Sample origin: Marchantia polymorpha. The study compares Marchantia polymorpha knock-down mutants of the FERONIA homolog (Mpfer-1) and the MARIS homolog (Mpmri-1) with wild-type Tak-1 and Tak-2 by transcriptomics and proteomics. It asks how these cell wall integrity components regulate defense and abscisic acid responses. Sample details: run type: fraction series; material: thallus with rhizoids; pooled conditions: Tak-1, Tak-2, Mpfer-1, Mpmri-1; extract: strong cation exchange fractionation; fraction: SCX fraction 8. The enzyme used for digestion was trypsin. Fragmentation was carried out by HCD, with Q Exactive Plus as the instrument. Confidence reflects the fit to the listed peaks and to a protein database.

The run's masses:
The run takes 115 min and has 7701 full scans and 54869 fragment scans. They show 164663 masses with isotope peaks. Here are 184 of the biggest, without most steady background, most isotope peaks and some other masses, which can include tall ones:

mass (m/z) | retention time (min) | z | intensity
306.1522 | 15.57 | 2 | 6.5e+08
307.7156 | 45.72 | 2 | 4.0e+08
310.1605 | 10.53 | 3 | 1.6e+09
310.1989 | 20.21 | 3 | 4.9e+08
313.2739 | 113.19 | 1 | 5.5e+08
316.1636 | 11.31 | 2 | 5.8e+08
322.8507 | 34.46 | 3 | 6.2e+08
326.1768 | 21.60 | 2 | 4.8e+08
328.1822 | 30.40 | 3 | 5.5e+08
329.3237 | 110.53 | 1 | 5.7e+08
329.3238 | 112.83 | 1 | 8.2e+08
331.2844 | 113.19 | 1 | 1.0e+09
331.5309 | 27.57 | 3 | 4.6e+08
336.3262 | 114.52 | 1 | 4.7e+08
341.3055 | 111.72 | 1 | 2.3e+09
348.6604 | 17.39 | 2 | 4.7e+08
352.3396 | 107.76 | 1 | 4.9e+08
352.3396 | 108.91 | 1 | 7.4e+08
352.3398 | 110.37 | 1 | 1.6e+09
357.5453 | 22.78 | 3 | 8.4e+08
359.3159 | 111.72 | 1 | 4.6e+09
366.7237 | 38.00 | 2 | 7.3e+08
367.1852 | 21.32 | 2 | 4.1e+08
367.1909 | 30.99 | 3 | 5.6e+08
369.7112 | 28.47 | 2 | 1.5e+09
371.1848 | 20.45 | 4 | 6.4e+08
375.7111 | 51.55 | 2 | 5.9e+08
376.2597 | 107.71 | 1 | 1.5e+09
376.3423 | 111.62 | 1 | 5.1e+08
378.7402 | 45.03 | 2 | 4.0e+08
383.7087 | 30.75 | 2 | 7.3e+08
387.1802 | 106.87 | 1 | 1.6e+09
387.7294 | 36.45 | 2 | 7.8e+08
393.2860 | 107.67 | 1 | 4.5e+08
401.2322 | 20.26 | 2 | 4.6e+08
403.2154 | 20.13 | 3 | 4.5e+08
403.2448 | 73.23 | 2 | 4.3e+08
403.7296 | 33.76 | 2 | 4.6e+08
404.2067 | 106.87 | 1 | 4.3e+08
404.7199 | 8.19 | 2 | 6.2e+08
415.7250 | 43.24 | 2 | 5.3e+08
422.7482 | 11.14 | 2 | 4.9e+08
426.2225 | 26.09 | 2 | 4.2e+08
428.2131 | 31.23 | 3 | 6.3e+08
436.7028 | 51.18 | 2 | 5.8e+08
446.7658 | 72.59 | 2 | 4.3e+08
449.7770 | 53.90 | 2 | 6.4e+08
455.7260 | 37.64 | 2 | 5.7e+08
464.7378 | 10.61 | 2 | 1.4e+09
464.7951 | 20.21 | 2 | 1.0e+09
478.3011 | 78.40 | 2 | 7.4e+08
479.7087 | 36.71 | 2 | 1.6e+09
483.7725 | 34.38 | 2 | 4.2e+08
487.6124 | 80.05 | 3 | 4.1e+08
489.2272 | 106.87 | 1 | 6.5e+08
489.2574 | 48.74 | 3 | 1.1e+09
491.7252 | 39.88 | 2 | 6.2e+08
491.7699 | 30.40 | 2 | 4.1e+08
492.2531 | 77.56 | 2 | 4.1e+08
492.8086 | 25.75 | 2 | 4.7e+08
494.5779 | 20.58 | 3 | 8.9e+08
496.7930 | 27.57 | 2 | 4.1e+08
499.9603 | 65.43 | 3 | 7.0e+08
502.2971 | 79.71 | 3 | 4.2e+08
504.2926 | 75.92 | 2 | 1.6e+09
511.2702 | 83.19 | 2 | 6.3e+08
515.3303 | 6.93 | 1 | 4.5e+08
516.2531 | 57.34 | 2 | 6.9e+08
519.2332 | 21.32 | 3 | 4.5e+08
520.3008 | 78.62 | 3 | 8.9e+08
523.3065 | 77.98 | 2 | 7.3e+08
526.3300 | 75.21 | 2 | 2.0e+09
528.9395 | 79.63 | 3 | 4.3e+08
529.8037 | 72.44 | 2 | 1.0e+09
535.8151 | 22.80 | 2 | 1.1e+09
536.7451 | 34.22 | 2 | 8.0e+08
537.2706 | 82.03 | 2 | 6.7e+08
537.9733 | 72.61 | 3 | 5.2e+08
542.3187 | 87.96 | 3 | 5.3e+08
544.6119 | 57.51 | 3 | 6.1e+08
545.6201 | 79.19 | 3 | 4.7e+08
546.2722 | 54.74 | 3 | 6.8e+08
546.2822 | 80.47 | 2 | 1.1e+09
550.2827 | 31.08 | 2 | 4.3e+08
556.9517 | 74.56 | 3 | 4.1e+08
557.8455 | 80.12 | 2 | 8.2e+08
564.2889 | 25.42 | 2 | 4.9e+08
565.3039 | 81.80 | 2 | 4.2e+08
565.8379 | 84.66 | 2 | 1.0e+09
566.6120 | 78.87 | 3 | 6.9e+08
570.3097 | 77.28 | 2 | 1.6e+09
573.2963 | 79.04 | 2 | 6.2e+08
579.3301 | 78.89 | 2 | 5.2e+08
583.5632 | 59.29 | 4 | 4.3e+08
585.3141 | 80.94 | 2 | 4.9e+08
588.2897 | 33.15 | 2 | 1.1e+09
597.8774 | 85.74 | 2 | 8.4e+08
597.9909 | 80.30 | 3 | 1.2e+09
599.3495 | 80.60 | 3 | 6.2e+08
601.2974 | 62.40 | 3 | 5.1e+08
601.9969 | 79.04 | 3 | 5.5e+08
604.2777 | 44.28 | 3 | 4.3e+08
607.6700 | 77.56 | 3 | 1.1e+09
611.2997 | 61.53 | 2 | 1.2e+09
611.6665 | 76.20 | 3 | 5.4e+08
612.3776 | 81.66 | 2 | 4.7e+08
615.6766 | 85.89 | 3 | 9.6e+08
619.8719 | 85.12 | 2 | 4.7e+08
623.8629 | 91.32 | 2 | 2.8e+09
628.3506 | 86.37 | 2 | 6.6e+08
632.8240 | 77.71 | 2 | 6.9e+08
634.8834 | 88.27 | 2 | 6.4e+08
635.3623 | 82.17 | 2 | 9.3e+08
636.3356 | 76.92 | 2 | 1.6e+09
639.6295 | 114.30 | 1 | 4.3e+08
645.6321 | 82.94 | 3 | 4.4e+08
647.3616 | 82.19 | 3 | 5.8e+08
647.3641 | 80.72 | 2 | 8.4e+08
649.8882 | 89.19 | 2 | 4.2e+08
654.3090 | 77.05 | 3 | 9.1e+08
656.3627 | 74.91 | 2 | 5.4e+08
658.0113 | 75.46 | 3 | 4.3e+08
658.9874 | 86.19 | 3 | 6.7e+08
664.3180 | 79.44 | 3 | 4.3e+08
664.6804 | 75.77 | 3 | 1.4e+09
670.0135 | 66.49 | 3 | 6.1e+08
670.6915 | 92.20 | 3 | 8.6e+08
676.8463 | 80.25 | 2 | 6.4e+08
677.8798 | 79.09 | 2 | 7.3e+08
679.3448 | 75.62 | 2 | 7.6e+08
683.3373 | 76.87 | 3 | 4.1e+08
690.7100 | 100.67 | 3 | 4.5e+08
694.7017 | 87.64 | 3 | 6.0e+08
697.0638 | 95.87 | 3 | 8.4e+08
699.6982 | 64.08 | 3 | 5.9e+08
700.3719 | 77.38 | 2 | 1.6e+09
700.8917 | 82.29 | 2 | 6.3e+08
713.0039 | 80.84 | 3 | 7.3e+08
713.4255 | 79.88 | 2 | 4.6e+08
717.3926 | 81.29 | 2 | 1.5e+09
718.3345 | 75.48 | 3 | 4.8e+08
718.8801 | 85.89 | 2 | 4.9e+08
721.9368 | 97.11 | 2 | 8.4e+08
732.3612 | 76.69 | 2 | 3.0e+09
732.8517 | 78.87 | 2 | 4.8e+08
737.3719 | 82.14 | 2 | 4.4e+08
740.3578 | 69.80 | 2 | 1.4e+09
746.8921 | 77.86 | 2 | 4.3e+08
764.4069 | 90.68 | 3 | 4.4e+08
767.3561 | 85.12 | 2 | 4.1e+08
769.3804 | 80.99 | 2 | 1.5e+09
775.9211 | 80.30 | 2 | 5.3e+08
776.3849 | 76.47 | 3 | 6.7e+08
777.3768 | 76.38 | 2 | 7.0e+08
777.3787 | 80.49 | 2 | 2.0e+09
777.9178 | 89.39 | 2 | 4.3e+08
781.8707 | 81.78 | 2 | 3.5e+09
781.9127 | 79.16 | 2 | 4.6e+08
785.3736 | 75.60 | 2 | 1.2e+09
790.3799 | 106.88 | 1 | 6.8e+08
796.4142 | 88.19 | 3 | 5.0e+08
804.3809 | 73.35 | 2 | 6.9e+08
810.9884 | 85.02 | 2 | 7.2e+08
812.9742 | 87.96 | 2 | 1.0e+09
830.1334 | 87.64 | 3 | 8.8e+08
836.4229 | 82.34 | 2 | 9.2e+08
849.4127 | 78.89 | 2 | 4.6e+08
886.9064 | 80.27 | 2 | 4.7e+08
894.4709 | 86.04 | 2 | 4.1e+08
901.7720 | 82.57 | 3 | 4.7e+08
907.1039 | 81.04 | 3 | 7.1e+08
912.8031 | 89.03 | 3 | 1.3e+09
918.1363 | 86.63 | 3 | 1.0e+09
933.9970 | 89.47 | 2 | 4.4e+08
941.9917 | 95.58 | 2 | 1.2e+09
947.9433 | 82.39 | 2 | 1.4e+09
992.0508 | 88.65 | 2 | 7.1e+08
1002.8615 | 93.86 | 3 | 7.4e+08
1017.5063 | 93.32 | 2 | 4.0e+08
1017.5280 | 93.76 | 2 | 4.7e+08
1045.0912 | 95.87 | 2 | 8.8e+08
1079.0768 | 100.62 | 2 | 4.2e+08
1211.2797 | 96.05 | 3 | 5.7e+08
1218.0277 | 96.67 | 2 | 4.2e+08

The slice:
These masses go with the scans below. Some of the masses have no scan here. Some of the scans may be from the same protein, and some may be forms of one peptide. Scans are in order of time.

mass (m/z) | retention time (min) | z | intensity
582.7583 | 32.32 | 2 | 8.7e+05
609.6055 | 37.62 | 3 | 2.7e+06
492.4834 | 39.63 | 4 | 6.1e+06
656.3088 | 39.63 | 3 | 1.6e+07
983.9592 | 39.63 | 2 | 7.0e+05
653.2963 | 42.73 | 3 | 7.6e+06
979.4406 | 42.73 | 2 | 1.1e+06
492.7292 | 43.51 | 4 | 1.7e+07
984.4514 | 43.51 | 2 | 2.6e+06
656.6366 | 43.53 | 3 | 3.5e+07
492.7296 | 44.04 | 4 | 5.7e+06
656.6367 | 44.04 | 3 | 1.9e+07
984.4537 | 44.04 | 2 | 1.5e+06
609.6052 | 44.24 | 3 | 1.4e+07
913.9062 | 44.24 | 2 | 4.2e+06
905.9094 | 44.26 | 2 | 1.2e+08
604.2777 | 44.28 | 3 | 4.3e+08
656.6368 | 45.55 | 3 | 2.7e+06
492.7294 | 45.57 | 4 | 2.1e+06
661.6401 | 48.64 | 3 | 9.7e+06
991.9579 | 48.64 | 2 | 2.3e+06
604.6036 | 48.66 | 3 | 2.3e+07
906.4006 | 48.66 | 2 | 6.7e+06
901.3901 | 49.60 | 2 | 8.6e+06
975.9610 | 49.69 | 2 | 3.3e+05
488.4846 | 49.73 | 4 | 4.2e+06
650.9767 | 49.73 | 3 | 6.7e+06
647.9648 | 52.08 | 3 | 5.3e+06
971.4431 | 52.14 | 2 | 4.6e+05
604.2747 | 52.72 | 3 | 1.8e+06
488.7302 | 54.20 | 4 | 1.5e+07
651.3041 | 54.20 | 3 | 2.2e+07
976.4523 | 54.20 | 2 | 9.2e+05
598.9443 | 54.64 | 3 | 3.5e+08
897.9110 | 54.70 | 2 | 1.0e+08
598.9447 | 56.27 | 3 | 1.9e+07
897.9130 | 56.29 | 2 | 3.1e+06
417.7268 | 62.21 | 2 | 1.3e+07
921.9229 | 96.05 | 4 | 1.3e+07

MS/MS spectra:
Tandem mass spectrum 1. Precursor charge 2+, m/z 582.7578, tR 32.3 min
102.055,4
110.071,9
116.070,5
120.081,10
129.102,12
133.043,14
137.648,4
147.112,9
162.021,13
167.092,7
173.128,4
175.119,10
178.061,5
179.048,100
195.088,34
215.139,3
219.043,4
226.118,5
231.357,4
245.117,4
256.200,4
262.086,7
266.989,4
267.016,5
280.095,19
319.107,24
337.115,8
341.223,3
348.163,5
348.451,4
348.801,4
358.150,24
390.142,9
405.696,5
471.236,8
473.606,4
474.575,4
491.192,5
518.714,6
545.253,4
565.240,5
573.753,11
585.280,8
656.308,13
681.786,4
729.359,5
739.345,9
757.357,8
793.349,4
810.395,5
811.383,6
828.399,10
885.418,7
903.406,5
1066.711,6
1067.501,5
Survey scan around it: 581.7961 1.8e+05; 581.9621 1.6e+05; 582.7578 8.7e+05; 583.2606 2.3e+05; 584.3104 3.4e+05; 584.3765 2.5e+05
Potential peptides:
* GHYLNATAGTC(+57.02) - confident
Protein: Ribulose bisphosphate carboxylase large chain (rbcL, P06292)
Peak labels: 179.048 [y1], 195.088 [b2], 319.107 [y3-H2O], 358.150 [b3], 280.095 [y2], 133.043 [imm C(cam)], 656.308 [b6], 573.753 [p-H2O++], 828.399 [b8], 739.345 [b7-H2O], 110.071 [imm H], 390.142 [y4-H2O], 757.357 [b7], 337.115 [y3], 471.236 [b4], 585.280 [b5], 167.092 [a2], 262.086 [y2-H2O], 885.418 [b9], 811.383 [b8-NH3], 405.696 [b8-H2O++], 810.395 [b8-H2O], 491.192 [y5-H2O]

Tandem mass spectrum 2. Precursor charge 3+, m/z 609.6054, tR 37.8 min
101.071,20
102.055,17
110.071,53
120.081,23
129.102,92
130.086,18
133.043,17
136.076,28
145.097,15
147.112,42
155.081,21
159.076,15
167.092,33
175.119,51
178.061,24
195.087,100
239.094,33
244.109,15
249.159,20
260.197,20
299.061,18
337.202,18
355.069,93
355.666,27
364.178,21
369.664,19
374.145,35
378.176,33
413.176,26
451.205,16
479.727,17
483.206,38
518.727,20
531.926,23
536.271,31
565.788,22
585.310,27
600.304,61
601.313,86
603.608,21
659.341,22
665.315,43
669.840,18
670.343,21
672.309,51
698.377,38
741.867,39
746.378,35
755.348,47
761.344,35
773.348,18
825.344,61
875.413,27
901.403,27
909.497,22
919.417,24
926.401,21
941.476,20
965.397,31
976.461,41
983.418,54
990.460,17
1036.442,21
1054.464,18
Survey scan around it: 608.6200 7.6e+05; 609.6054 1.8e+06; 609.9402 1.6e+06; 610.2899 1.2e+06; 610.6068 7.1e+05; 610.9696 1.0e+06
Potential peptides: not identified

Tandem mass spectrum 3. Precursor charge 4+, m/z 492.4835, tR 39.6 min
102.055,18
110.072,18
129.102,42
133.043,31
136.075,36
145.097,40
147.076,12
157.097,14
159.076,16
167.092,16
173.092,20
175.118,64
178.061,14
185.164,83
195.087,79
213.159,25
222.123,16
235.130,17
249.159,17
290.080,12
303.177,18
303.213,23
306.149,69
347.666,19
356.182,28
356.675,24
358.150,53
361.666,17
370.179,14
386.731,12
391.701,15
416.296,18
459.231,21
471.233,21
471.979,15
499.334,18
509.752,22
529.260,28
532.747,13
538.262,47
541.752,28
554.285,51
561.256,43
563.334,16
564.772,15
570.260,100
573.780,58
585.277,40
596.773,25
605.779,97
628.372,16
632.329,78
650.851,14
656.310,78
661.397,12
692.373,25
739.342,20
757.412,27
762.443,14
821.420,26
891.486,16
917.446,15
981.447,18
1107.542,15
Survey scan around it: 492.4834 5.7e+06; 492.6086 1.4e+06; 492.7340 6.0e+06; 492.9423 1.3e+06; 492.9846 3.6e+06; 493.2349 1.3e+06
Relative to scan 1, the neutral mass is about 802.40 Da heavier. The peaks in common include that scan's b2, b3, b4, b5 and b6. Shifted by that mass: that scan's y1 to 981.447 (y7 here).
Potential peptides:
* GHYLNATAGTC(+57.02)EEM(+15.99)LKR - confident
Protein: Ribulose bisphosphate carboxylase large chain (rbcL, P06292)
Peak labels: 570.260 [y9++], 605.779 [y10++], 195.087 [b2], 656.310 [b6], 175.118 [y1], 573.780 [y10-CH4SO++], 358.150 [b3], 538.262 [y9-CH4SO++], 561.256 [y9-H2O++], 585.277 [b5], 145.097 [int AT-CO], 136.075 [imm Y], 133.043 [imm C(cam)], 541.752 [y8++], 821.420 [y6], 692.373 [y5], 596.773 [y10-H2O++], 303.213 [y2], 509.752 [y8-CH4SO++], 471.233 [b4], 173.092 [int AT], 981.447 [y7], 110.072 [imm H], 499.334 [y4-CH4SO], 102.055 [imm E], 416.296 [y3], 628.372 [y5-CH4SO], 563.334 [y4], 167.092 [a2], 159.076 [int GT], 917.446 [y7-CH4SO], 370.179 [b7-H2O++], 532.747 [y8-H2O++], 290.080 [int C(+57.02)E]

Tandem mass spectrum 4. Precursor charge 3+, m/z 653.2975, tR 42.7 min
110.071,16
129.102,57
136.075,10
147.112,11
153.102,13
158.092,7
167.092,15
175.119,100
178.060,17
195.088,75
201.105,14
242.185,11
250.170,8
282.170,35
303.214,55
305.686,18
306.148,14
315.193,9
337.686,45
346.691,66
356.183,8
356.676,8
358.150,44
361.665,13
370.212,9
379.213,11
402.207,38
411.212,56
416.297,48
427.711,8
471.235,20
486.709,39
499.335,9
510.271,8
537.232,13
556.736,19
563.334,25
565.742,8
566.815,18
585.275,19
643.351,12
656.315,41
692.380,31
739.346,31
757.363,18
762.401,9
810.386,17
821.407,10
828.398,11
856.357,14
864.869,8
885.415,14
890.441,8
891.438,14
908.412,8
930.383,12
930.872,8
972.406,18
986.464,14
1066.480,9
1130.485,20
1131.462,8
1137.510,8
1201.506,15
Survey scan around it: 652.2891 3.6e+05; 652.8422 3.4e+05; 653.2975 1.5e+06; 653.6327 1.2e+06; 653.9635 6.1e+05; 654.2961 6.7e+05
Relative to scan 3, the neutral mass is about 9.03 Da lighter. Recurring here: scan 3's b5, b6, y1, y2, y3, y4, y5 and y6. Moved by the same mass, divided by the ion's charge: that scan's y7 to 972.406, y8++ to 537.232, y9++ to 565.742.
Potential peptides:
* GHYLNATAGTC(+47.98)EEM(+15.99)LKR - fairly confident
Protein: Ribulose bisphosphate carboxylase large chain (rbcL, P06292)
Peak labels: 175.119 [y1], 195.088 [b2], 346.691 [y5++], 411.212 [y6++], 303.214 [y2], 416.297 [y3], 337.686 [y5-H2O++], 358.150 [b3], 656.315 [b6], 486.709 [y7++], 402.207 [y6-H2O++], 282.170 [y4++], 692.380 [y5], 739.346 [b7-H2O], 563.334 [y4], 1130.485 [y9], 471.235 [b4], 556.736 [y9-H2O++], 585.275 [b5], 972.406 [y7], 757.363 [b7], 810.386 [b8-H2O], 110.071 [imm H], 1201.506 [y10], 167.092 [a2], 986.464 [b10], 885.415 [b9], 537.232 [y8++], 242.185 [int LK], 828.398 [b8], 379.213 [y6-CH4SO++], 136.075 [imm Y], 821.407 [y6], 1066.480 [y9-CH4SO], 499.335 [y4-CH4SO], 565.742 [y9++], 908.412 [y7-CH4SO], 250.170 [y4-CH4SO++], 158.092 [y1-NH3]

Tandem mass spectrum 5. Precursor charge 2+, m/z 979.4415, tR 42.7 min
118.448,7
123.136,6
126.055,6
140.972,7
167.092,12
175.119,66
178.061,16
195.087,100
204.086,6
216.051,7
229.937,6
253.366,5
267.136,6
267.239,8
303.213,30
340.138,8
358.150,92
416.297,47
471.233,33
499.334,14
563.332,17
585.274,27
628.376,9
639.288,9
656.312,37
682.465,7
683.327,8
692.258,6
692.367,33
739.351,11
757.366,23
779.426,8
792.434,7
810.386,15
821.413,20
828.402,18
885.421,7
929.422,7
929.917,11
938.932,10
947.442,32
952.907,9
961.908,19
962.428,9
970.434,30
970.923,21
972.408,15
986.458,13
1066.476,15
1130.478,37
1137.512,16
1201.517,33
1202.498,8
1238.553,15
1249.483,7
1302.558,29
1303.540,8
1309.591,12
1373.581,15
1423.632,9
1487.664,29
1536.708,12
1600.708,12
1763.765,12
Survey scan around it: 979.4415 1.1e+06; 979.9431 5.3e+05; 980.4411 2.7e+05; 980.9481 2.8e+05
The same neutral mass as scan 4, in a different charge state and at about the same time. The peaks in common include that scan's y2, y3, y4, y5, y6, y7, y9 and y10.
Potential peptides:
* GHYLNATAGTC(+47.98)EEM(+15.99)LKR - fairly confident
Protein: Ribulose bisphosphate carboxylase large chain (rbcL, P06292)
Peak labels: 195.087 [b2], 358.150 [b3], 175.119 [y1], 416.297 [y3], 1130.478 [y9], 656.312 [b6], 471.233 [b4], 1201.517 [y10], 692.367 [y5], 947.442 [p-CH4SO++], 970.434 [p-H2O++], 303.213 [y2], 1487.664 [y13], 1302.558 [y11], 585.274 [b5], 757.366 [b7], 970.923 [p-NH3++], 821.413 [y6], 828.402 [b8], 563.332 [y4], 1137.512 [y10-CH4SO], 1066.476 [y9-CH4SO], 972.408 [y7], 810.386 [b8-H2O], 1373.581 [y12], 499.334 [y4-CH4SO], 986.458 [b10], 1600.708 [y14], 167.092 [a2], 1763.765 [y15], 739.351 [b7-H2O], 628.376 [y5-CH4SO], 639.288 [b6-NH3], 340.138 [b3-H2O], 885.421 [b9], 1249.483 [b12-NH3]

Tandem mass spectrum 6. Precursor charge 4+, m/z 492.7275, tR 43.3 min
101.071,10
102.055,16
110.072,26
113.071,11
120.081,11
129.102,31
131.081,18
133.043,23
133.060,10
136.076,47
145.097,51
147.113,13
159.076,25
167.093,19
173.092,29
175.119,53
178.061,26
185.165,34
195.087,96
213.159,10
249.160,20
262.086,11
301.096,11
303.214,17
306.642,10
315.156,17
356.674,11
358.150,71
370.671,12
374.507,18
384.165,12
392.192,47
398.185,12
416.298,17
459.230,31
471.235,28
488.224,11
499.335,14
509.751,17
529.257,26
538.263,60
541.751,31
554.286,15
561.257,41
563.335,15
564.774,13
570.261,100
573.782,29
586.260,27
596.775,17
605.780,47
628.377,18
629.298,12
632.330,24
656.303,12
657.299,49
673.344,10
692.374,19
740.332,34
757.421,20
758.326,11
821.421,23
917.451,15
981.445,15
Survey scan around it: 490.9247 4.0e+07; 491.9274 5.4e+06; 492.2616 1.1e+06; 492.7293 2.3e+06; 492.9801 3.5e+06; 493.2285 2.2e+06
Against scan 3, the neutral mass is about 0.98 Da heavier. Recurring here: scan 3's y3, y4, y5, y6, y7, y8++, y9++ and y10++. Moved by the same mass: that scan's b5 to 586.260, b6 to 657.299.
Potential peptides:
* GHYLN(+0.98)ATAGTC(+57.02)EEM(+15.99)LKR - confident
Protein: Ribulose bisphosphate carboxylase large chain (rbcL, P06292)
Peak labels: 570.261 [y9++], 195.087 [b2], 358.150 [b3], 538.263 [y9-CH4SO++], 175.119 [y1], 145.097 [int AT-CO], 657.299 [b6], 605.780 [y10++], 136.076 [imm Y], 561.257 [y9-H2O++], 740.332 [b7-H2O], 541.751 [y8++], 573.782 [y10-CH4SO++], 173.092 [int AT], 471.235 [b4], 586.260 [b5], 110.072 [imm H], 159.076 [int GT], 133.043 [imm C(cam)], 821.421 [y6], 757.421 [y6-CH4SO], 692.374 [y5], 167.093 [a2], 628.377 [y5-CH4SO], 131.081 [int GT-CO], 303.214 [y2], 509.751 [y8-CH4SO++], 596.775 [y10-H2O++], 416.298 [y3], 102.055 [imm E], 917.451 [y7-CH4SO], 981.445 [y7], 563.335 [y4], 499.335 [y4-CH4SO], 656.303 [y11++], 370.671 [b7-H2O++], 262.086 [int TC(+57.02)], 488.224 [p-H2O++++]

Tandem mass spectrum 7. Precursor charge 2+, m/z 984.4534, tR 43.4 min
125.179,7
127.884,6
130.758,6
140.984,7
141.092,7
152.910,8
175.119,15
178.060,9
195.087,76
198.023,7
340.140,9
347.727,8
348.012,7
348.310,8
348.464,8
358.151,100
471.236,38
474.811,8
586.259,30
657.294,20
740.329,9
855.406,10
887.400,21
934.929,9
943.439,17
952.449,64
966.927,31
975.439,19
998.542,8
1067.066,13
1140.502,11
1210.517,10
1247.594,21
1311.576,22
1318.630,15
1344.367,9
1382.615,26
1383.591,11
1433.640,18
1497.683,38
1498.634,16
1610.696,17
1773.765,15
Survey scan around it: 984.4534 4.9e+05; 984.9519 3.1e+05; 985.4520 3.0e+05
The same neutral mass as scan 6, in a different charge state and at about the same time. Shared peaks include that scan's b2, b3, b4, b5, b6 and y1.
Potential peptides:
* GHYLN(+0.98)ATAGTC(+57.02)EEM(+15.99)LKR - fairly confident
Protein: Ribulose bisphosphate carboxylase large chain (rbcL, P06292)
Peak labels: 358.151 [b3], 195.087 [b2], 952.449 [p-CH4SO++], 471.236 [b4], 1497.683 [y13], 586.259 [b5], 1382.615 [y12], 887.400 [y15++], 1247.594 [y11-CH4SO], 657.294 [b6], 975.439 [p-H2O++], 175.119 [y1], 855.406 [y15-CH4SO++], 740.329 [b7-H2O], 340.140 [b3-H2O]

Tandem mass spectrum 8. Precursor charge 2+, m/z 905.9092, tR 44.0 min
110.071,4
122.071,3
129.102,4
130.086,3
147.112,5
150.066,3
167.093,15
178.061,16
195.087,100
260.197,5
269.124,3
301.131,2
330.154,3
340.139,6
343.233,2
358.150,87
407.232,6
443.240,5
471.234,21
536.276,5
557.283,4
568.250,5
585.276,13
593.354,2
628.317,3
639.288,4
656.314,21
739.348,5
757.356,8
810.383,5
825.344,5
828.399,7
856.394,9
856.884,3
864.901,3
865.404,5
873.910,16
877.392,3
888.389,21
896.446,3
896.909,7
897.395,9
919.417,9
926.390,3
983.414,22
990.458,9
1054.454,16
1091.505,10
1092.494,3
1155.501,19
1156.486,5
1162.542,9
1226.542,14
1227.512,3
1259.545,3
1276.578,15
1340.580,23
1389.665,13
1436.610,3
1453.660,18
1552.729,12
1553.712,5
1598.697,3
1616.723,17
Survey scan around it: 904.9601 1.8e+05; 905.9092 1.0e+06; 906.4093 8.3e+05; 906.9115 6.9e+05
Relative to scan 3, this peptide measures about 156.10 Da lighter. Shared peaks include scan 3's b2, b3, b4, b5 and b6. Moved by the same mass: that scan's y2 to 147.112 (y1 here), y3 to 260.197 (y2 here), y4 to 407.232 (y3 here), y5 to 536.276 (y4 here), y7 to 825.344 (y6 here).
Potential peptides:
* GHYLNATAGTC(+57.02)EEM(+15.99)LK - confident
Protein: Ribulose bisphosphate carboxylase large chain (rbcL, P06292)
Peak labels: 195.087 [b2], 358.150 [b3], 1340.580 [y12], 983.414 [y8], 471.234 [b4], 656.314 [b6], 1155.501 [y10], 1453.660 [y13], 1616.723 [y14], 1054.454 [y9], 873.910 [p-CH4SO++], 167.093 [a2], 1276.578 [y12-CH4SO], 1226.542 [y11], 1389.665 [y13-CH4SO], 585.276 [b5], 1552.729 [y14-CH4SO], 1091.505 [y10-CH4SO], 990.458 [y9-CH4SO], 919.417 [y8-CH4SO], 897.395 [p-NH3++], 1162.542 [y11-CH4SO], 757.356 [b7], 896.909 [p-H2O++], 828.399 [b8], 340.139 [b3-H2O], 407.232 [y3], 536.276 [y4], 147.112 [y1], 260.197 [y2], 443.240 [a4], 568.250 [b5-NH3], 739.348 [b7-H2O], 825.344 [y6], 810.383 [b8-H2O], 110.071 [imm H], 639.288 [b6-NH3], 557.283 [a5], 129.102 [y1-H2O], 877.392 [y15++], 926.390 [y7], 628.317 [a6], 330.154 [a3], 130.086 [y1-NH3], 301.131 [int HY], 343.233 [y3-CH4SO]

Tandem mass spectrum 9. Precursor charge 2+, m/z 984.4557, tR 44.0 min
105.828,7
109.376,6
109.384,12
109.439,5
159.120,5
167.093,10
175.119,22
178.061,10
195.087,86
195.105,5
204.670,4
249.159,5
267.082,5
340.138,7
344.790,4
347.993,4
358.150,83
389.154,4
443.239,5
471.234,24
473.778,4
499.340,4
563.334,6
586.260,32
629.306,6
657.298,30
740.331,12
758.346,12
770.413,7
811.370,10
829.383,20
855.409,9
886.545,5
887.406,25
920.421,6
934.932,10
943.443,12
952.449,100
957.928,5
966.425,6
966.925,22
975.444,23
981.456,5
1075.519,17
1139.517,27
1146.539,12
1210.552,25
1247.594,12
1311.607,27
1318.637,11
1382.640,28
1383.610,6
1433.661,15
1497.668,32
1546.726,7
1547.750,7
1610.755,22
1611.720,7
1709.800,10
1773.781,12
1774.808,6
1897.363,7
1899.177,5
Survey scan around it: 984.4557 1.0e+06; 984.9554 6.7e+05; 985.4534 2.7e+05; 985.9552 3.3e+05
The same precursor as scan 7. Recurring here: scan 7's b3, b4, b5, b6, y1, y12, y13 and y15++.
Potential peptides:
* GHYLN(+0.98)ATAGTC(+57.02)EEM(+15.99)LKR - confident
Protein: Ribulose bisphosphate carboxylase large chain (rbcL, P06292)
Peak labels: 952.449 [p-CH4SO++], 195.087 [b2], 358.150 [b3], 1497.668 [y13], 586.260 [b5], 657.298 [b6], 1382.640 [y12], 1139.517 [y9], 1311.607 [y11], 1210.552 [y10], 887.406 [y15++], 471.234 [b4], 975.444 [p-H2O++], 1610.755 [y14], 175.119 [y1], 829.383 [b8], 1075.519 [y9-CH4SO], 1433.661 [y13-CH4SO], 740.331 [b7-H2O], 758.346 [b7], 1318.637 [y12-CH4SO], 167.093 [a2], 811.370 [b8-H2O], 855.409 [y15-CH4SO++], 340.138 [b3-H2O], 629.306 [a6], 563.334 [y4], 443.239 [a4], 981.456 [y7]

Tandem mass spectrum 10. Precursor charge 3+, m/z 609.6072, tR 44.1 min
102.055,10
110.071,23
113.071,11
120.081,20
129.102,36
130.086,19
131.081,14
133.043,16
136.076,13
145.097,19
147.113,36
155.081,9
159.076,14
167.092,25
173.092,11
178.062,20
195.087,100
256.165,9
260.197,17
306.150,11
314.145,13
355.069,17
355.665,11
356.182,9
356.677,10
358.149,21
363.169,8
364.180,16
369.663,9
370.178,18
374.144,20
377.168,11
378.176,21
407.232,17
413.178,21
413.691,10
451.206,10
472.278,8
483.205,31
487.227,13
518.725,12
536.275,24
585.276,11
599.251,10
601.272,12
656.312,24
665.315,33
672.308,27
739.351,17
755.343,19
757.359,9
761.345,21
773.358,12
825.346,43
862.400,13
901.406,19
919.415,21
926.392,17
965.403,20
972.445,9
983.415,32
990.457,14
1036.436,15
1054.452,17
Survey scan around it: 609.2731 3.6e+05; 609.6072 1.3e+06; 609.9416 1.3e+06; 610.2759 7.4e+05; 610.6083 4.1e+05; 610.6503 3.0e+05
Potential peptides: not identified

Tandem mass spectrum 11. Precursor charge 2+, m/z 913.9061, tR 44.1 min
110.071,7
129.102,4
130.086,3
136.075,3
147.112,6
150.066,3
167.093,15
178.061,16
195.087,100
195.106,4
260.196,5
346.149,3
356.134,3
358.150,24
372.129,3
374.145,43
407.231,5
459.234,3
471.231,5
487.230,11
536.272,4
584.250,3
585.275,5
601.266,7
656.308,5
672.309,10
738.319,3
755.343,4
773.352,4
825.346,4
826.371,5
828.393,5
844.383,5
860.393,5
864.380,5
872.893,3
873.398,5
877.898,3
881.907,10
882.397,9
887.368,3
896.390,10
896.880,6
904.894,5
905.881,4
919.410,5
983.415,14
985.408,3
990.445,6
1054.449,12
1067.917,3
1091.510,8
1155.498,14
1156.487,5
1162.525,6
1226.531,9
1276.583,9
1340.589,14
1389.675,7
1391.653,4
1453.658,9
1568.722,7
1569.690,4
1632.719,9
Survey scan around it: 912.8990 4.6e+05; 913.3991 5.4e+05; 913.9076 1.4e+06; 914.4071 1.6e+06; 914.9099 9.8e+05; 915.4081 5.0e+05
Potential peptides: no confident match

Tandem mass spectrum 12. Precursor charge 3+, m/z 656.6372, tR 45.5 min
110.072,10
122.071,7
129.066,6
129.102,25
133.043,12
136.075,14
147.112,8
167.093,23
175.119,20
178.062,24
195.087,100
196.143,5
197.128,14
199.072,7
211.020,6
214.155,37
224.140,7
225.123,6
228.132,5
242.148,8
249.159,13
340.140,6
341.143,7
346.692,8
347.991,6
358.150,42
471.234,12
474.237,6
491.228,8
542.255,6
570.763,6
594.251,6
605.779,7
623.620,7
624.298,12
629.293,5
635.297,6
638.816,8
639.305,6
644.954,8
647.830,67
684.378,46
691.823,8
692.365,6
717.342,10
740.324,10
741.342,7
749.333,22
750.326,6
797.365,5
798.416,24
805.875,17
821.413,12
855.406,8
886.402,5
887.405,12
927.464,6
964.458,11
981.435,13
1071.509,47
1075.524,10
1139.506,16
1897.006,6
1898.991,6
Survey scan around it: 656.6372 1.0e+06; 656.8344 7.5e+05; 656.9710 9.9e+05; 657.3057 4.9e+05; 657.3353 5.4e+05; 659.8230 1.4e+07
The same neutral mass as scan 7, at another charge, but 2 min later. Recurring here: scan 7's b2, b3, b4, y1 and y15++.
Potential peptides:
* GHYLN(+0.98)ATAGTC(+57.02)EEM(+15.99)LKR - confident
Protein: Ribulose bisphosphate carboxylase large chain (rbcL, P06292)
Peak labels: 195.087 [b2], 358.150 [b3], 167.093 [a2], 749.333 [y13++], 175.119 [y1], 805.875 [y14++], 1139.506 [y9], 136.075 [imm Y], 981.435 [y7], 471.234 [b4], 821.413 [y6], 887.405 [y15++], 133.043 [imm C(cam)], 110.072 [imm H], 740.324 [b7-H2O], 855.406 [y15-CH4SO++], 346.692 [y5++], 491.228 [y7++], 691.823 [y12++], 605.779 [y10++], 129.066 [int AG], 635.297 [p-CH4SO+++], 692.365 [y5], 340.140 [b3-H2O], 797.365 [y14-NH3++], 886.402 [b9]

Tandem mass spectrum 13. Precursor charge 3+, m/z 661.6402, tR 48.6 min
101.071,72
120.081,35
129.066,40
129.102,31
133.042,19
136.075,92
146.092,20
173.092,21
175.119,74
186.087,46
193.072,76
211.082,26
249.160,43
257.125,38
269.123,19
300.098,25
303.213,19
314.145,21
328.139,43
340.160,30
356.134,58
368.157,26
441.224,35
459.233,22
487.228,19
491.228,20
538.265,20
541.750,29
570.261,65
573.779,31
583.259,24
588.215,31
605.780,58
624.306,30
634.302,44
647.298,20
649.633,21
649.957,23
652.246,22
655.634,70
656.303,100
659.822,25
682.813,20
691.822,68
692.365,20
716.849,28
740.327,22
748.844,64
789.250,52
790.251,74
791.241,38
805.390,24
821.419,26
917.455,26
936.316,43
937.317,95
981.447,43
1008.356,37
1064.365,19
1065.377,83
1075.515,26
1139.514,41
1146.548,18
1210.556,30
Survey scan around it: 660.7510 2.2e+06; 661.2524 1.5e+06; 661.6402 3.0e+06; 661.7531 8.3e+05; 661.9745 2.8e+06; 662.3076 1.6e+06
Relative to scan 3, the neutral mass is about 15.99 Da heavier. The peaks in common include scan 3's y1, y2, y6, y7, y8++, y9++ and y10++. Moved by the same mass: that scan's b2 to 211.082, b4 to 487.228.
Potential peptides:
* GH(+15.99)YLNATAGTC(+57.02)EEM(+15.99)LKR - leaning
Protein: Ribulose bisphosphate carboxylase large chain (rbcL, P06292), if the peptide is right
Peak labels: 656.303 [y11++], 136.075 [imm Y], 193.072 [b2-H2O], 175.119 [y1], 101.071 [int AG-CO], 655.634 [p-H2O+++], 691.822 [y12++], 570.261 [y9++], 748.844 [y13++], 605.780 [y10++], 356.134 [b3-H2O], 186.087 [int NA], 981.447 [y7], 1139.514 [y9], 129.066 [int AG], 573.779 [y10-CH4SO++], 624.306 [y11-CH4SO++], 1210.556 [y10], 541.750 [y8++], 716.849 [y13-CH4SO++], 211.082 [b2], 917.455 [y7-CH4SO], 821.419 [y6], 1075.515 [y9-CH4SO], 659.822 [y12-CH4SO++], 583.259 [b5-H2O], 805.390 [y14++], 740.327 [y13-NH3++], 459.233 [a4], 173.092 [int AT], 538.265 [y9-CH4SO++], 647.298 [y11-H2O++], 491.228 [y7++], 682.813 [y12-H2O++], 303.213 [y2], 487.228 [b4], 133.042 [imm C(cam)], 1146.548 [y10-CH4SO]

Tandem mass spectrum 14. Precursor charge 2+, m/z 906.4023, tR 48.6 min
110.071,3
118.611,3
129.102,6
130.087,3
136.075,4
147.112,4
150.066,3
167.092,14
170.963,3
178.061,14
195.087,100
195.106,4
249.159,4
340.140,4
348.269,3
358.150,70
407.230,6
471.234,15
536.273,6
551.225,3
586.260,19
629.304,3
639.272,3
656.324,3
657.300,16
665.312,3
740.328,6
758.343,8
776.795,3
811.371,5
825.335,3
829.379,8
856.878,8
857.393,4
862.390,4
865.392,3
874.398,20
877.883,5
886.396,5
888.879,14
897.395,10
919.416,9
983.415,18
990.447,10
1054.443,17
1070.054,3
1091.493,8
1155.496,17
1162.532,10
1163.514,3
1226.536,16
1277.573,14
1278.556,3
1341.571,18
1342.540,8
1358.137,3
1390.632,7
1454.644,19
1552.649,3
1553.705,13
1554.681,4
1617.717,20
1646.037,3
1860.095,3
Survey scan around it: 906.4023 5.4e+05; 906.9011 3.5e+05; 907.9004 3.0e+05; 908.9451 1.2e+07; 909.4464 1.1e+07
Against scan 8, the neutral mass is about 0.99 Da heavier. The peaks in common include that scan's y1, y3, y4, y6, y8, y9, y10 and y11. Moved by the same mass: that scan's b5 to 586.260, b6 to 657.300, b7 to 758.343, b8 to 829.379, y12 to 1341.571.
Potential peptides:
* GHYLN(+0.98)ATAGTC(+57.02)EEM(+15.99)LK - confident
Protein: Ribulose bisphosphate carboxylase large chain (rbcL, P06292)
Peak labels: 195.087 [b2], 358.150 [b3], 1617.717 [y14], 874.398 [p-CH4SO++], 586.260 [b5], 1454.644 [y13], 1341.571 [y12], 983.415 [y8], 1155.496 [y10], 1054.443 [y9], 1226.536 [y11], 657.300 [b6], 471.234 [b4], 167.092 [a2], 1553.705 [y14-CH4SO], 897.395 [p-H2O++], 990.447 [y9-CH4SO], 1162.532 [y11-CH4SO], 919.416 [y8-CH4SO], 758.343 [b7], 1091.493 [y10-CH4SO], 829.379 [b8], 536.273 [y4], 740.328 [b7-H2O], 407.230 [y3], 129.102 [y1-H2O], 877.883 [y15++], 811.371 [b8-H2O], 886.396 [b9], 147.112 [y1], 136.075 [imm Y], 340.140 [b3-H2O], 862.390 [y7-CH4SO], 825.335 [y6], 629.304 [a6], 110.071 [imm H], 130.087 [y1-NH3], 665.312 [y5], 776.795 [b14++]

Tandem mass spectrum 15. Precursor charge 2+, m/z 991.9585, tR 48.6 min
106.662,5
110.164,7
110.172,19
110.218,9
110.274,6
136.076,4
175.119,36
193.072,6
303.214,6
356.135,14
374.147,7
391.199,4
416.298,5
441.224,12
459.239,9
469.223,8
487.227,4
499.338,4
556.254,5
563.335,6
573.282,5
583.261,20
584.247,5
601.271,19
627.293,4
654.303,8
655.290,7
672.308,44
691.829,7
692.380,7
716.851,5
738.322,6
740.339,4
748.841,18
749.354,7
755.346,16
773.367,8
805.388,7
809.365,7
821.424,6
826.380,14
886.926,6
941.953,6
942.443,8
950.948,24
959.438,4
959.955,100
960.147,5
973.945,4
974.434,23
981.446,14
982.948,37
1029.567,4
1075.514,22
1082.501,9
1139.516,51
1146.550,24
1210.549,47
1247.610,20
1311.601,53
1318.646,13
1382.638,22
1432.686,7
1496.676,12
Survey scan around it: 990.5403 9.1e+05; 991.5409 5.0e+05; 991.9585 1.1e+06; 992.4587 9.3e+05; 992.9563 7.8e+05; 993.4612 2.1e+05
Compared with scan 3, the neutral mass is about 16.00 Da heavier. Shared peaks include that scan's y1, y2, y3, y4, y5, y6 and y7. Moved by the same mass: scan 3's b3 to 374.147, b4 to 487.227, b5 to 601.271, b6 to 672.308.
Potential peptides:
* GH(+15.99)YLNATAGTC(+57.02)EEM(+15.99)LKR - leaning
Protein: Ribulose bisphosphate carboxylase large chain (rbcL, P06292), if the peptide is right
Peak labels: 959.955 [p-CH4SO++], 1311.601 [y11], 1139.516 [y9], 1210.549 [y10], 672.308 [b6], 982.948 [p-H2O++], 175.119 [y1], 1146.550 [y10-CH4SO], 1382.638 [y12], 1075.514 [y9-CH4SO], 583.261 [b5-H2O], 1247.610 [y11-CH4SO], 601.271 [b5], 748.841 [y13++], 755.346 [b7-H2O], 826.380 [b8-H2O], 981.446 [y7], 356.135 [b3-H2O], 1318.646 [y12-CH4SO], 1496.676 [y13], 1082.501 [y8], 773.367 [b7], 654.303 [b6-H2O], 469.223 [b4-H2O], 691.829 [y12++], 692.380 [y5], 805.388 [y14++], 374.147 [b3], 655.290 [b6-NH3], 1432.686 [y13-CH4SO], 563.335 [y4], 886.926 [y15++], 821.424 [y6], 193.072 [b2-H2O], 303.214 [y2], 584.247 [b5-NH3], 416.298 [y3], 573.282 [a5], 391.199 [int YLN], 487.227 [b4], 136.076 [imm Y], 499.338 [y4-CH4SO], 740.339 [y13-NH3++]

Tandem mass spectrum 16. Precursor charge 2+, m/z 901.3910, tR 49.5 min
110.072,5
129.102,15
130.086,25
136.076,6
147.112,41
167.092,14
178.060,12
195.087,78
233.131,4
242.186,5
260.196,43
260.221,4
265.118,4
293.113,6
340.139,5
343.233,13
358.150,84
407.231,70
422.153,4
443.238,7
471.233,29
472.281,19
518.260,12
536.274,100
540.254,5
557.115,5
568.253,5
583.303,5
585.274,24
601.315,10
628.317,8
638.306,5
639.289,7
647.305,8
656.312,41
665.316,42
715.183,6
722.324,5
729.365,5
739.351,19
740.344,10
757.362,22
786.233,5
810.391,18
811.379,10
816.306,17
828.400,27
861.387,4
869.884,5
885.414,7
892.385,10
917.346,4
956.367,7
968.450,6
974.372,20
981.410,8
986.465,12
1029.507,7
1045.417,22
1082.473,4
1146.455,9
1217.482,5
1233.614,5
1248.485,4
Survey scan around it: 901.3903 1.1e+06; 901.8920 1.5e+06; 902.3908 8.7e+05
Compared with scan 8, the neutral mass is about 9.04 Da lighter. Recurring here: that scan's b5, b6, b7, b8, y1, y2, y3 and y4. Moved by the same mass: scan 8's y6 to 816.306, y7 to 917.346, y8 to 974.372, y9 to 1045.417, y10 to 1146.455.
Potential peptides:
* GHYLNATAGTC(+47.98)EEM(+15.99)LK - fairly confident
Protein: Ribulose bisphosphate carboxylase large chain (rbcL, P06292)
Peak labels: 536.274 [y4], 358.150 [b3], 195.087 [b2], 407.231 [y3], 260.196 [y2], 665.316 [y5], 147.112 [y1], 656.312 [b6], 471.233 [b4], 828.400 [b8], 130.086 [y1-NH3], 585.274 [b5], 757.362 [b7], 1045.417 [y9], 974.372 [y8], 739.351 [b7-H2O], 810.391 [b8-H2O], 816.306 [y6], 129.102 [y1-H2O], 167.092 [a2], 343.233 [y3-CH4SO], 986.465 [b10], 518.260 [y4-H2O], 892.385 [p-H2O++], 601.315 [y5-CH4SO], 811.379 [b8-NH3], 1146.455 [y10], 647.305 [y5-H2O], 628.317 [a6], 981.410 [y9-CH4SO], 639.289 [b6-NH3], 885.414 [b9], 443.238 [a4], 956.367 [y8-H2O], 136.076 [imm Y], 968.450 [b10-H2O], 568.253 [b5-NH3], 110.072 [imm H], 242.186 [y2-H2O], 729.365 [a7], 340.139 [b3-H2O], 638.306 [b6-H2O], 1248.485 [b12-H2O], 917.346 [y7]

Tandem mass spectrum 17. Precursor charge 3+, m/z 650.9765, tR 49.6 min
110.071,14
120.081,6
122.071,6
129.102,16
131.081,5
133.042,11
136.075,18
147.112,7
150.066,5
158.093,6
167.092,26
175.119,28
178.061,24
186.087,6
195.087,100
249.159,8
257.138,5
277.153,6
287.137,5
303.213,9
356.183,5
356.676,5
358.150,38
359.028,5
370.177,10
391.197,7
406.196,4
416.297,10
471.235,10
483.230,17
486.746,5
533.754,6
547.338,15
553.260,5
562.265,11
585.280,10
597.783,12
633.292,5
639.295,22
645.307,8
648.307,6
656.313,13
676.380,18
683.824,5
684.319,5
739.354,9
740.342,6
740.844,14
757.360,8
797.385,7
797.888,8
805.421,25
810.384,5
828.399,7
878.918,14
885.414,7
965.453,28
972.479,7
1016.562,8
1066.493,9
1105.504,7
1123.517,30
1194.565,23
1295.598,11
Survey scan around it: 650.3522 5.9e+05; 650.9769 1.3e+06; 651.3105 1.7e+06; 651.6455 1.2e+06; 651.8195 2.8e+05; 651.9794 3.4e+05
Compared with scan 3, the neutral mass is about 16.00 Da lighter. The peaks in common include that scan's b2, b3, b4, b5, b6, y1, y2 and y3. Shifted by that mass, divided by the ion's charge: scan 3's y4 to 547.338, y5 to 676.380, y6 to 805.421, y7 to 965.453, y8++ to 533.754.
Potential peptides:
* GHYLNATAGTC(+57.02)EEMLKR - confident
Protein: Ribulose bisphosphate carboxylase large chain (rbcL, P06292)
Peak labels: 195.087 [b2], 358.150 [b3], 1123.517 [y9], 175.119 [y1], 965.453 [y7], 167.092 [a2], 805.421 [y6], 1194.565 [y10], 676.380 [y5], 136.075 [imm Y], 483.230 [y7++], 547.338 [y4], 740.844 [y13++], 110.071 [imm H], 878.918 [y15++], 656.313 [b6], 597.783 [y10++], 1295.598 [y11], 562.265 [y9++], 133.042 [imm C(cam)], 585.280 [b5], 370.177 [b7-H2O++], 471.235 [b4], 416.297 [y3], 303.213 [y2], 739.354 [b7-H2O], 1066.493 [y8], 249.159 [int YL-CO], 757.360 [b7], 797.888 [y14++ iso1], 797.385 [y14++], 828.399 [b8], 391.197 [int YLN], 1105.504 [y9-H2O], 885.414 [b9], 186.087 [int NA], 740.342 [b7-NH3], 648.307 [y11++], 533.754 [y8++], 158.093 [y1-NH3], 277.153 [int YL], 553.260 [y9-H2O++], 684.319 [y12++ iso1], 810.384 [b8-H2O], 287.137 [int NAT], 683.824 [y12++]

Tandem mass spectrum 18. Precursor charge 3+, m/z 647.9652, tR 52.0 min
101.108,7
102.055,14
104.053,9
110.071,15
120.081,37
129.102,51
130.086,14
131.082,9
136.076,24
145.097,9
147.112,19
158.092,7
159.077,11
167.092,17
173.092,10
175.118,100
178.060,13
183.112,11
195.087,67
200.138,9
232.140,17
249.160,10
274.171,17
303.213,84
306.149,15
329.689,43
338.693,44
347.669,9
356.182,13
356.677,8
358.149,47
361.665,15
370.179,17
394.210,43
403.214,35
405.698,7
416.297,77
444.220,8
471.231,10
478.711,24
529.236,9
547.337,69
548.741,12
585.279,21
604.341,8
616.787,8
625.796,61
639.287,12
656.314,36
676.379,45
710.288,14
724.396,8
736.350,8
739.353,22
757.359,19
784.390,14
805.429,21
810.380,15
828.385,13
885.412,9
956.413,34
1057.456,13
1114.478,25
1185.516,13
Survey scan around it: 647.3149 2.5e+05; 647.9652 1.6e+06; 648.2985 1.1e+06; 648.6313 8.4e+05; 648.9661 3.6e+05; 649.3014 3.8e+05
Relative to scan 17, the neutral mass is about 9.03 Da lighter. Recurring here: scan 17's b7, b9, y1, y2, y3, y4, y5 and y6. Shifted by that mass, divided by the ion's charge: that scan's y7 to 956.413, y7++ to 478.711, y8 to 1057.456, y8++ to 529.236, y9 to 1114.478.
Potential peptides:
* GHYLNATAGTC(+47.98)EEMLKR - fairly confident
Protein: Ribulose bisphosphate carboxylase large chain (rbcL, P06292)
Peak labels: 175.118 [y1], 303.213 [y2], 416.297 [y3], 547.337 [y4], 195.087 [b2], 358.149 [b3], 676.379 [y5], 338.693 [y5++], 329.689 [y5-H2O++], 394.210 [y6-H2O++], 656.314 [b6], 403.214 [y6++], 956.413 [y7], 1114.478 [y9], 136.076 [imm Y], 478.711 [y7++], 739.353 [b7-H2O], 805.429 [y6], 585.279 [b5], 757.359 [b7], 167.092 [a2], 370.179 [b7-H2O++], 274.171 [y4++], 110.071 [imm H], 810.380 [b8-H2O], 102.055 [imm E], 1185.516 [y10], 1057.456 [y8], 639.287 [b6-NH3], 548.741 [y9-H2O++], 159.077 [int GT], 471.231 [b4], 173.092 [int AT], 104.053 [imm M], 529.236 [y8++], 145.097 [int AT-CO], 200.138 [y3-NH3++], 885.412 [b9], 131.082 [int GT-CO], 158.092 [y1-NH3], 101.108 [imm K], 405.698 [b8-H2O++]

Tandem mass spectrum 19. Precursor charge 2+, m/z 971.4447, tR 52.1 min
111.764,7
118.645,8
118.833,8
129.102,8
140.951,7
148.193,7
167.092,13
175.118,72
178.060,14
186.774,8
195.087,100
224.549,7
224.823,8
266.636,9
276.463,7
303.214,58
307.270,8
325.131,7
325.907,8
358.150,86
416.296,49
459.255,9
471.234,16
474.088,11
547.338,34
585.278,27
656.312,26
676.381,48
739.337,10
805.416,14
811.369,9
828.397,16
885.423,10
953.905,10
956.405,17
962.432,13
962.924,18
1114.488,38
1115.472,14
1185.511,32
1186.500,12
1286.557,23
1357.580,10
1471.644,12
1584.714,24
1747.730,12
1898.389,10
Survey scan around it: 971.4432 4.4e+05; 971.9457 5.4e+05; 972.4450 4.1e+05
Same neutral mass as scan 18, at another charge and at about the same time. The peaks in common include scan 18's y2, y3, y4, y5, y6, y7, y9 and y10.
Potential peptides:
* GHYLNATAGTC(+47.98)EEMLKR - fairly confident
Protein: Ribulose bisphosphate carboxylase large chain (rbcL, P06292)
Peak labels: 195.087 [b2], 358.150 [b3], 175.118 [y1], 303.214 [y2], 416.296 [y3], 676.381 [y5], 1114.488 [y9], 547.338 [y4], 1185.511 [y10], 585.278 [b5], 656.312 [b6], 1584.714 [y14], 1286.557 [y11], 962.924 [p-NH3++], 956.405 [y7], 828.397 [b8], 471.234 [b4], 805.416 [y6], 962.432 [p-H2O++], 167.092 [a2], 1471.644 [y13], 885.423 [b9], 811.369 [b8-NH3]

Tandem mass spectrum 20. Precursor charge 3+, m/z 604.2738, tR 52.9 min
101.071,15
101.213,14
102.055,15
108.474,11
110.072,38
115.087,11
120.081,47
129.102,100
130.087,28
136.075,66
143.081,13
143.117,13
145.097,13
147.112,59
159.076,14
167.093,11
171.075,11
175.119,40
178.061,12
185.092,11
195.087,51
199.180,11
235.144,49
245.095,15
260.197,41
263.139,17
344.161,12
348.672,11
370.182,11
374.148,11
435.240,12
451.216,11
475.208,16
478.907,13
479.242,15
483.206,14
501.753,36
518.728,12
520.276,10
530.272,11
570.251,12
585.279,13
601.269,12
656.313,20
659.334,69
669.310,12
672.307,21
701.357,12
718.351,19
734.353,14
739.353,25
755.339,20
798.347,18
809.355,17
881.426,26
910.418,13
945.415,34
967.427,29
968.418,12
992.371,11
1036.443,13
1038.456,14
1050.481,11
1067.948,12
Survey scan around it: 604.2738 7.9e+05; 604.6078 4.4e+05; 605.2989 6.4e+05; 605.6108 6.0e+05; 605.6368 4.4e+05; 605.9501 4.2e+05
Potential peptides: no peptide assigned

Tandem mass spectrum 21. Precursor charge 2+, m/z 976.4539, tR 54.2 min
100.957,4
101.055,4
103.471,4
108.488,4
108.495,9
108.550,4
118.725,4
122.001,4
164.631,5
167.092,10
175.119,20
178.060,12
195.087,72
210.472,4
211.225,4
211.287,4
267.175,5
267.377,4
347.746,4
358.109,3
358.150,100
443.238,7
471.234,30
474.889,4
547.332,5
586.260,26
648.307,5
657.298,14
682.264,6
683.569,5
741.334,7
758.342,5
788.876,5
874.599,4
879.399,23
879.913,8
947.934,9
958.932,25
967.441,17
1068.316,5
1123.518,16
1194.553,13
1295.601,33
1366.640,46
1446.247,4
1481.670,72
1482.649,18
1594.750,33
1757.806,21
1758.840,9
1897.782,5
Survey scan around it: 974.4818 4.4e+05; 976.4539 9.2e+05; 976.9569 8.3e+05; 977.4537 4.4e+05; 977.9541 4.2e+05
Relative to scan 17, this peptide measures about 0.99 Da heavier. Recurring here: scan 17's b3, b4, y1, y4, y9, y10, y11 and y11++. Shifted by that mass, divided by the ion's charge: scan 17's b5 to 586.260, b6 to 657.298, b7 to 758.342, y13++ to 741.334, y15++ to 879.399.
Potential peptides:
* GHYLN(+0.98)ATAGTC(+57.02)EEMLKR - confident
Protein: Ribulose bisphosphate carboxylase large chain (rbcL, P06292)
Peak labels: 358.150 [b3], 195.087 [b2], 1481.670 [y13], 1366.640 [y12], 1295.601 [y11], 1594.750 [y14], 471.234 [b4], 586.260 [b5], 879.399 [y15++], 1757.806 [y15], 175.119 [y1], 967.441 [p-H2O++], 1123.518 [y9], 657.298 [b6], 1194.553 [y10], 167.092 [a2], 947.934 [y16++], 443.238 [a4], 741.334 [y13++], 547.332 [y4], 788.876 [y14-H2O++], 758.342 [b7], 648.307 [y11++]

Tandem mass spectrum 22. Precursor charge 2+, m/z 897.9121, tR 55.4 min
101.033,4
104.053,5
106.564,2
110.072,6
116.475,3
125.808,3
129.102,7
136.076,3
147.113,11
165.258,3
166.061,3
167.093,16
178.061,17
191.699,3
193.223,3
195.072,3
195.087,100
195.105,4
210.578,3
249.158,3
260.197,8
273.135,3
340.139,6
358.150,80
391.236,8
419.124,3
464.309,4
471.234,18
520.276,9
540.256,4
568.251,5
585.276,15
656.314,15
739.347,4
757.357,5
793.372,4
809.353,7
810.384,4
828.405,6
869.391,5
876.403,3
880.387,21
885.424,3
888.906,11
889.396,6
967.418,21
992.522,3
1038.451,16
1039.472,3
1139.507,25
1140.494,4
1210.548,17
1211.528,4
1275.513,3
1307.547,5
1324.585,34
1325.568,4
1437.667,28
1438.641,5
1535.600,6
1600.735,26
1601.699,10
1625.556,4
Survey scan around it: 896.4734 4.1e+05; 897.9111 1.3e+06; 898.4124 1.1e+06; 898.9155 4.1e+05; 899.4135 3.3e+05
Compared with scan 8, this peptide measures about 15.99 Da lighter. Recurring here: scan 8's b3, b4, b5, b6, b7, b8, y1 and y2. Shifted by that mass: that scan's y3 to 391.236, y4 to 520.276, y6 to 809.353, y8 to 967.418, y9 to 1038.451.
Potential peptides:
* GHYLNATAGTC(+57.02)EEMLK - confident
Protein: Ribulose bisphosphate carboxylase large chain (rbcL, P06292)
Peak labels: 195.087 [b2], 358.150 [b3], 1324.585 [y12], 1437.667 [y13], 1600.735 [y14], 1139.507 [y10], 967.418 [y8], 471.234 [b4], 1210.548 [y11], 167.093 [a2], 1038.451 [y9], 656.314 [b6], 585.276 [b5], 147.113 [y1], 888.906 [p-H2O++], 520.276 [y4], 260.197 [y2], 391.236 [y3], 809.353 [y6], 129.102 [y1-H2O], 889.396 [p-NH3++], 1535.600 [b14], 340.139 [b3-H2O], 828.405 [b8], 110.072 [imm H], 1307.547 [y12-NH3], 757.357 [b7], 869.391 [y15++], 568.251 [b5-NH3], 104.053 [imm M], 739.347 [b7-H2O], 810.384 [b8-H2O], 136.076 [imm Y], 885.424 [b9], 419.124 [int C(+57.02)EE]

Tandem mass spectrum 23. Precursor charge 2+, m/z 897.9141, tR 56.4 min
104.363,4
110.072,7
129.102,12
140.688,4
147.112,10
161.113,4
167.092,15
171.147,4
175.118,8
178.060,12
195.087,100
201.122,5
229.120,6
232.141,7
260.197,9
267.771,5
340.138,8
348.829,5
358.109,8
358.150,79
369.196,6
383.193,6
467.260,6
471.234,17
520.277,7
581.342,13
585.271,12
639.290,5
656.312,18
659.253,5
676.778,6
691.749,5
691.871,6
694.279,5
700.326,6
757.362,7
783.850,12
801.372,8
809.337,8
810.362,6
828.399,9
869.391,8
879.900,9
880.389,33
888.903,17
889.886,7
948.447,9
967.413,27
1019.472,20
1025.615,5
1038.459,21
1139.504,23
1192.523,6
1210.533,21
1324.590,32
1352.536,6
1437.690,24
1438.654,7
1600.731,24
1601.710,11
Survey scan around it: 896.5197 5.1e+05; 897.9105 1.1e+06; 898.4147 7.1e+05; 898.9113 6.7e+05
The same precursor as scan 22. Shared peaks include scan 22's y4, y8, y9, y10, y11, y12, y14 and y15++.
Potential peptides:
* GHYLNATAGTC(+57.02)EEMLK - confident
Protein: Ribulose bisphosphate carboxylase large chain (rbcL, P06292)
Peak labels: 195.087 [b2], 358.150 [b3], 1324.590 [y12], 967.413 [y8], 1600.731 [y14], 1139.504 [y10], 1038.459 [y9], 1210.533 [y11], 656.312 [b6], 888.903 [p-H2O++], 471.234 [b4], 167.092 [a2], 585.271 [b5], 129.102 [y1-H2O], 147.112 [y1], 260.197 [y2], 828.399 [b8], 869.391 [y15++], 340.138 [b3-H2O], 110.072 [imm H], 520.277 [y4], 757.362 [b7], 1192.523 [y11-H2O], 639.290 [b6-NH3], 694.279 [b13-NH3++]

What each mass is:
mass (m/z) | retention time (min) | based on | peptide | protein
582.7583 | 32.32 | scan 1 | GHYLNATAGTC(+57.02) | rbcL
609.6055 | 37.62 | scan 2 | unassigned | -
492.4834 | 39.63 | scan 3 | GHYLNATAGTC(+57.02)EEM(+15.99)LKR | rbcL
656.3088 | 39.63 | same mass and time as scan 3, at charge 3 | GHYLNATAGTC(+57.02)EEM(+15.99)LKR | rbcL
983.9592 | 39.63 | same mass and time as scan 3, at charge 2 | GHYLNATAGTC(+57.02)EEM(+15.99)LKR | rbcL
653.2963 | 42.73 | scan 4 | GHYLNATAGTC(+47.98)EEM(+15.99)LKR | rbcL
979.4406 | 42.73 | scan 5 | GHYLNATAGTC(+47.98)EEM(+15.99)LKR | rbcL
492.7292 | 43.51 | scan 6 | GHYLN(+0.98)ATAGTC(+57.02)EEM(+15.99)LKR | rbcL
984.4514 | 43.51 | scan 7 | GHYLN(+0.98)ATAGTC(+57.02)EEM(+15.99)LKR | rbcL
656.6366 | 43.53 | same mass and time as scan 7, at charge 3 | GHYLN(+0.98)ATAGTC(+57.02)EEM(+15.99)LKR | rbcL
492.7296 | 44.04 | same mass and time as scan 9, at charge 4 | GHYLN(+0.98)ATAGTC(+57.02)EEM(+15.99)LKR | rbcL
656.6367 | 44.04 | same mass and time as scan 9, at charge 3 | GHYLN(+0.98)ATAGTC(+57.02)EEM(+15.99)LKR | rbcL
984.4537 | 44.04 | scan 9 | GHYLN(+0.98)ATAGTC(+57.02)EEM(+15.99)LKR | rbcL
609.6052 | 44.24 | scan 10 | unassigned | -
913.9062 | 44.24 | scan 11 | unassigned | -
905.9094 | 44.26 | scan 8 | GHYLNATAGTC(+57.02)EEM(+15.99)LK | rbcL
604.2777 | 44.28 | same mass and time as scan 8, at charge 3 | GHYLNATAGTC(+57.02)EEM(+15.99)LK | rbcL
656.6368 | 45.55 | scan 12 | GHYLN(+0.98)ATAGTC(+57.02)EEM(+15.99)LKR | rbcL
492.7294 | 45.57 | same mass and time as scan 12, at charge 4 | GHYLN(+0.98)ATAGTC(+57.02)EEM(+15.99)LKR | rbcL
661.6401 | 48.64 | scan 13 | GH(+15.99)YLNATAGTC(+57.02)EEM(+15.99)LKR (uncertain) | rbcL, if the peptide is right
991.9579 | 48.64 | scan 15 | GH(+15.99)YLNATAGTC(+57.02)EEM(+15.99)LKR (uncertain) | rbcL, if the peptide is right
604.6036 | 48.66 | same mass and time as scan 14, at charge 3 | GHYLN(+0.98)ATAGTC(+57.02)EEM(+15.99)LK | rbcL
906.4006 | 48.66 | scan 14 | GHYLN(+0.98)ATAGTC(+57.02)EEM(+15.99)LK | rbcL
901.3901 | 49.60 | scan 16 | GHYLNATAGTC(+47.98)EEM(+15.99)LK | rbcL
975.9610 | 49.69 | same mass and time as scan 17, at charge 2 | GHYLNATAGTC(+57.02)EEMLKR | rbcL
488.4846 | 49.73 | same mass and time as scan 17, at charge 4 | GHYLNATAGTC(+57.02)EEMLKR | rbcL
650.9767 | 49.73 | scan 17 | GHYLNATAGTC(+57.02)EEMLKR | rbcL
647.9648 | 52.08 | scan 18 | GHYLNATAGTC(+47.98)EEMLKR | rbcL
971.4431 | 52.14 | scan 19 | GHYLNATAGTC(+47.98)EEMLKR | rbcL
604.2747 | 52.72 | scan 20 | unassigned | -
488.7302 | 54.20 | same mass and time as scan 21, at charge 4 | GHYLN(+0.98)ATAGTC(+57.02)EEMLKR | rbcL
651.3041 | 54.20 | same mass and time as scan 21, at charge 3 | GHYLN(+0.98)ATAGTC(+57.02)EEMLKR | rbcL
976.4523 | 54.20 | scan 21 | GHYLN(+0.98)ATAGTC(+57.02)EEMLKR | rbcL
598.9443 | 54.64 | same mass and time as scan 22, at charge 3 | GHYLNATAGTC(+57.02)EEMLK | rbcL
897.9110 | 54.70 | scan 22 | GHYLNATAGTC(+57.02)EEMLK | rbcL
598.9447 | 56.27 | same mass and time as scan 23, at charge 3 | GHYLNATAGTC(+57.02)EEMLK | rbcL
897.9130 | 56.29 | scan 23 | GHYLNATAGTC(+57.02)EEMLK | rbcL
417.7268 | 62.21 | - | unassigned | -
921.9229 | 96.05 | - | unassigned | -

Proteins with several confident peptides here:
- Scans 1, 3, 4, 5, 6, 7, 8, 9, 12, 14, 16, 17, 18, 19, 21, 22 and 23: 3 peptides of Ribulose bisphosphate carboxylase large chain (rbcL, P06292). These scans cover residues 237-253 of its 475 residues. Scans 13 and 15 may belong here too.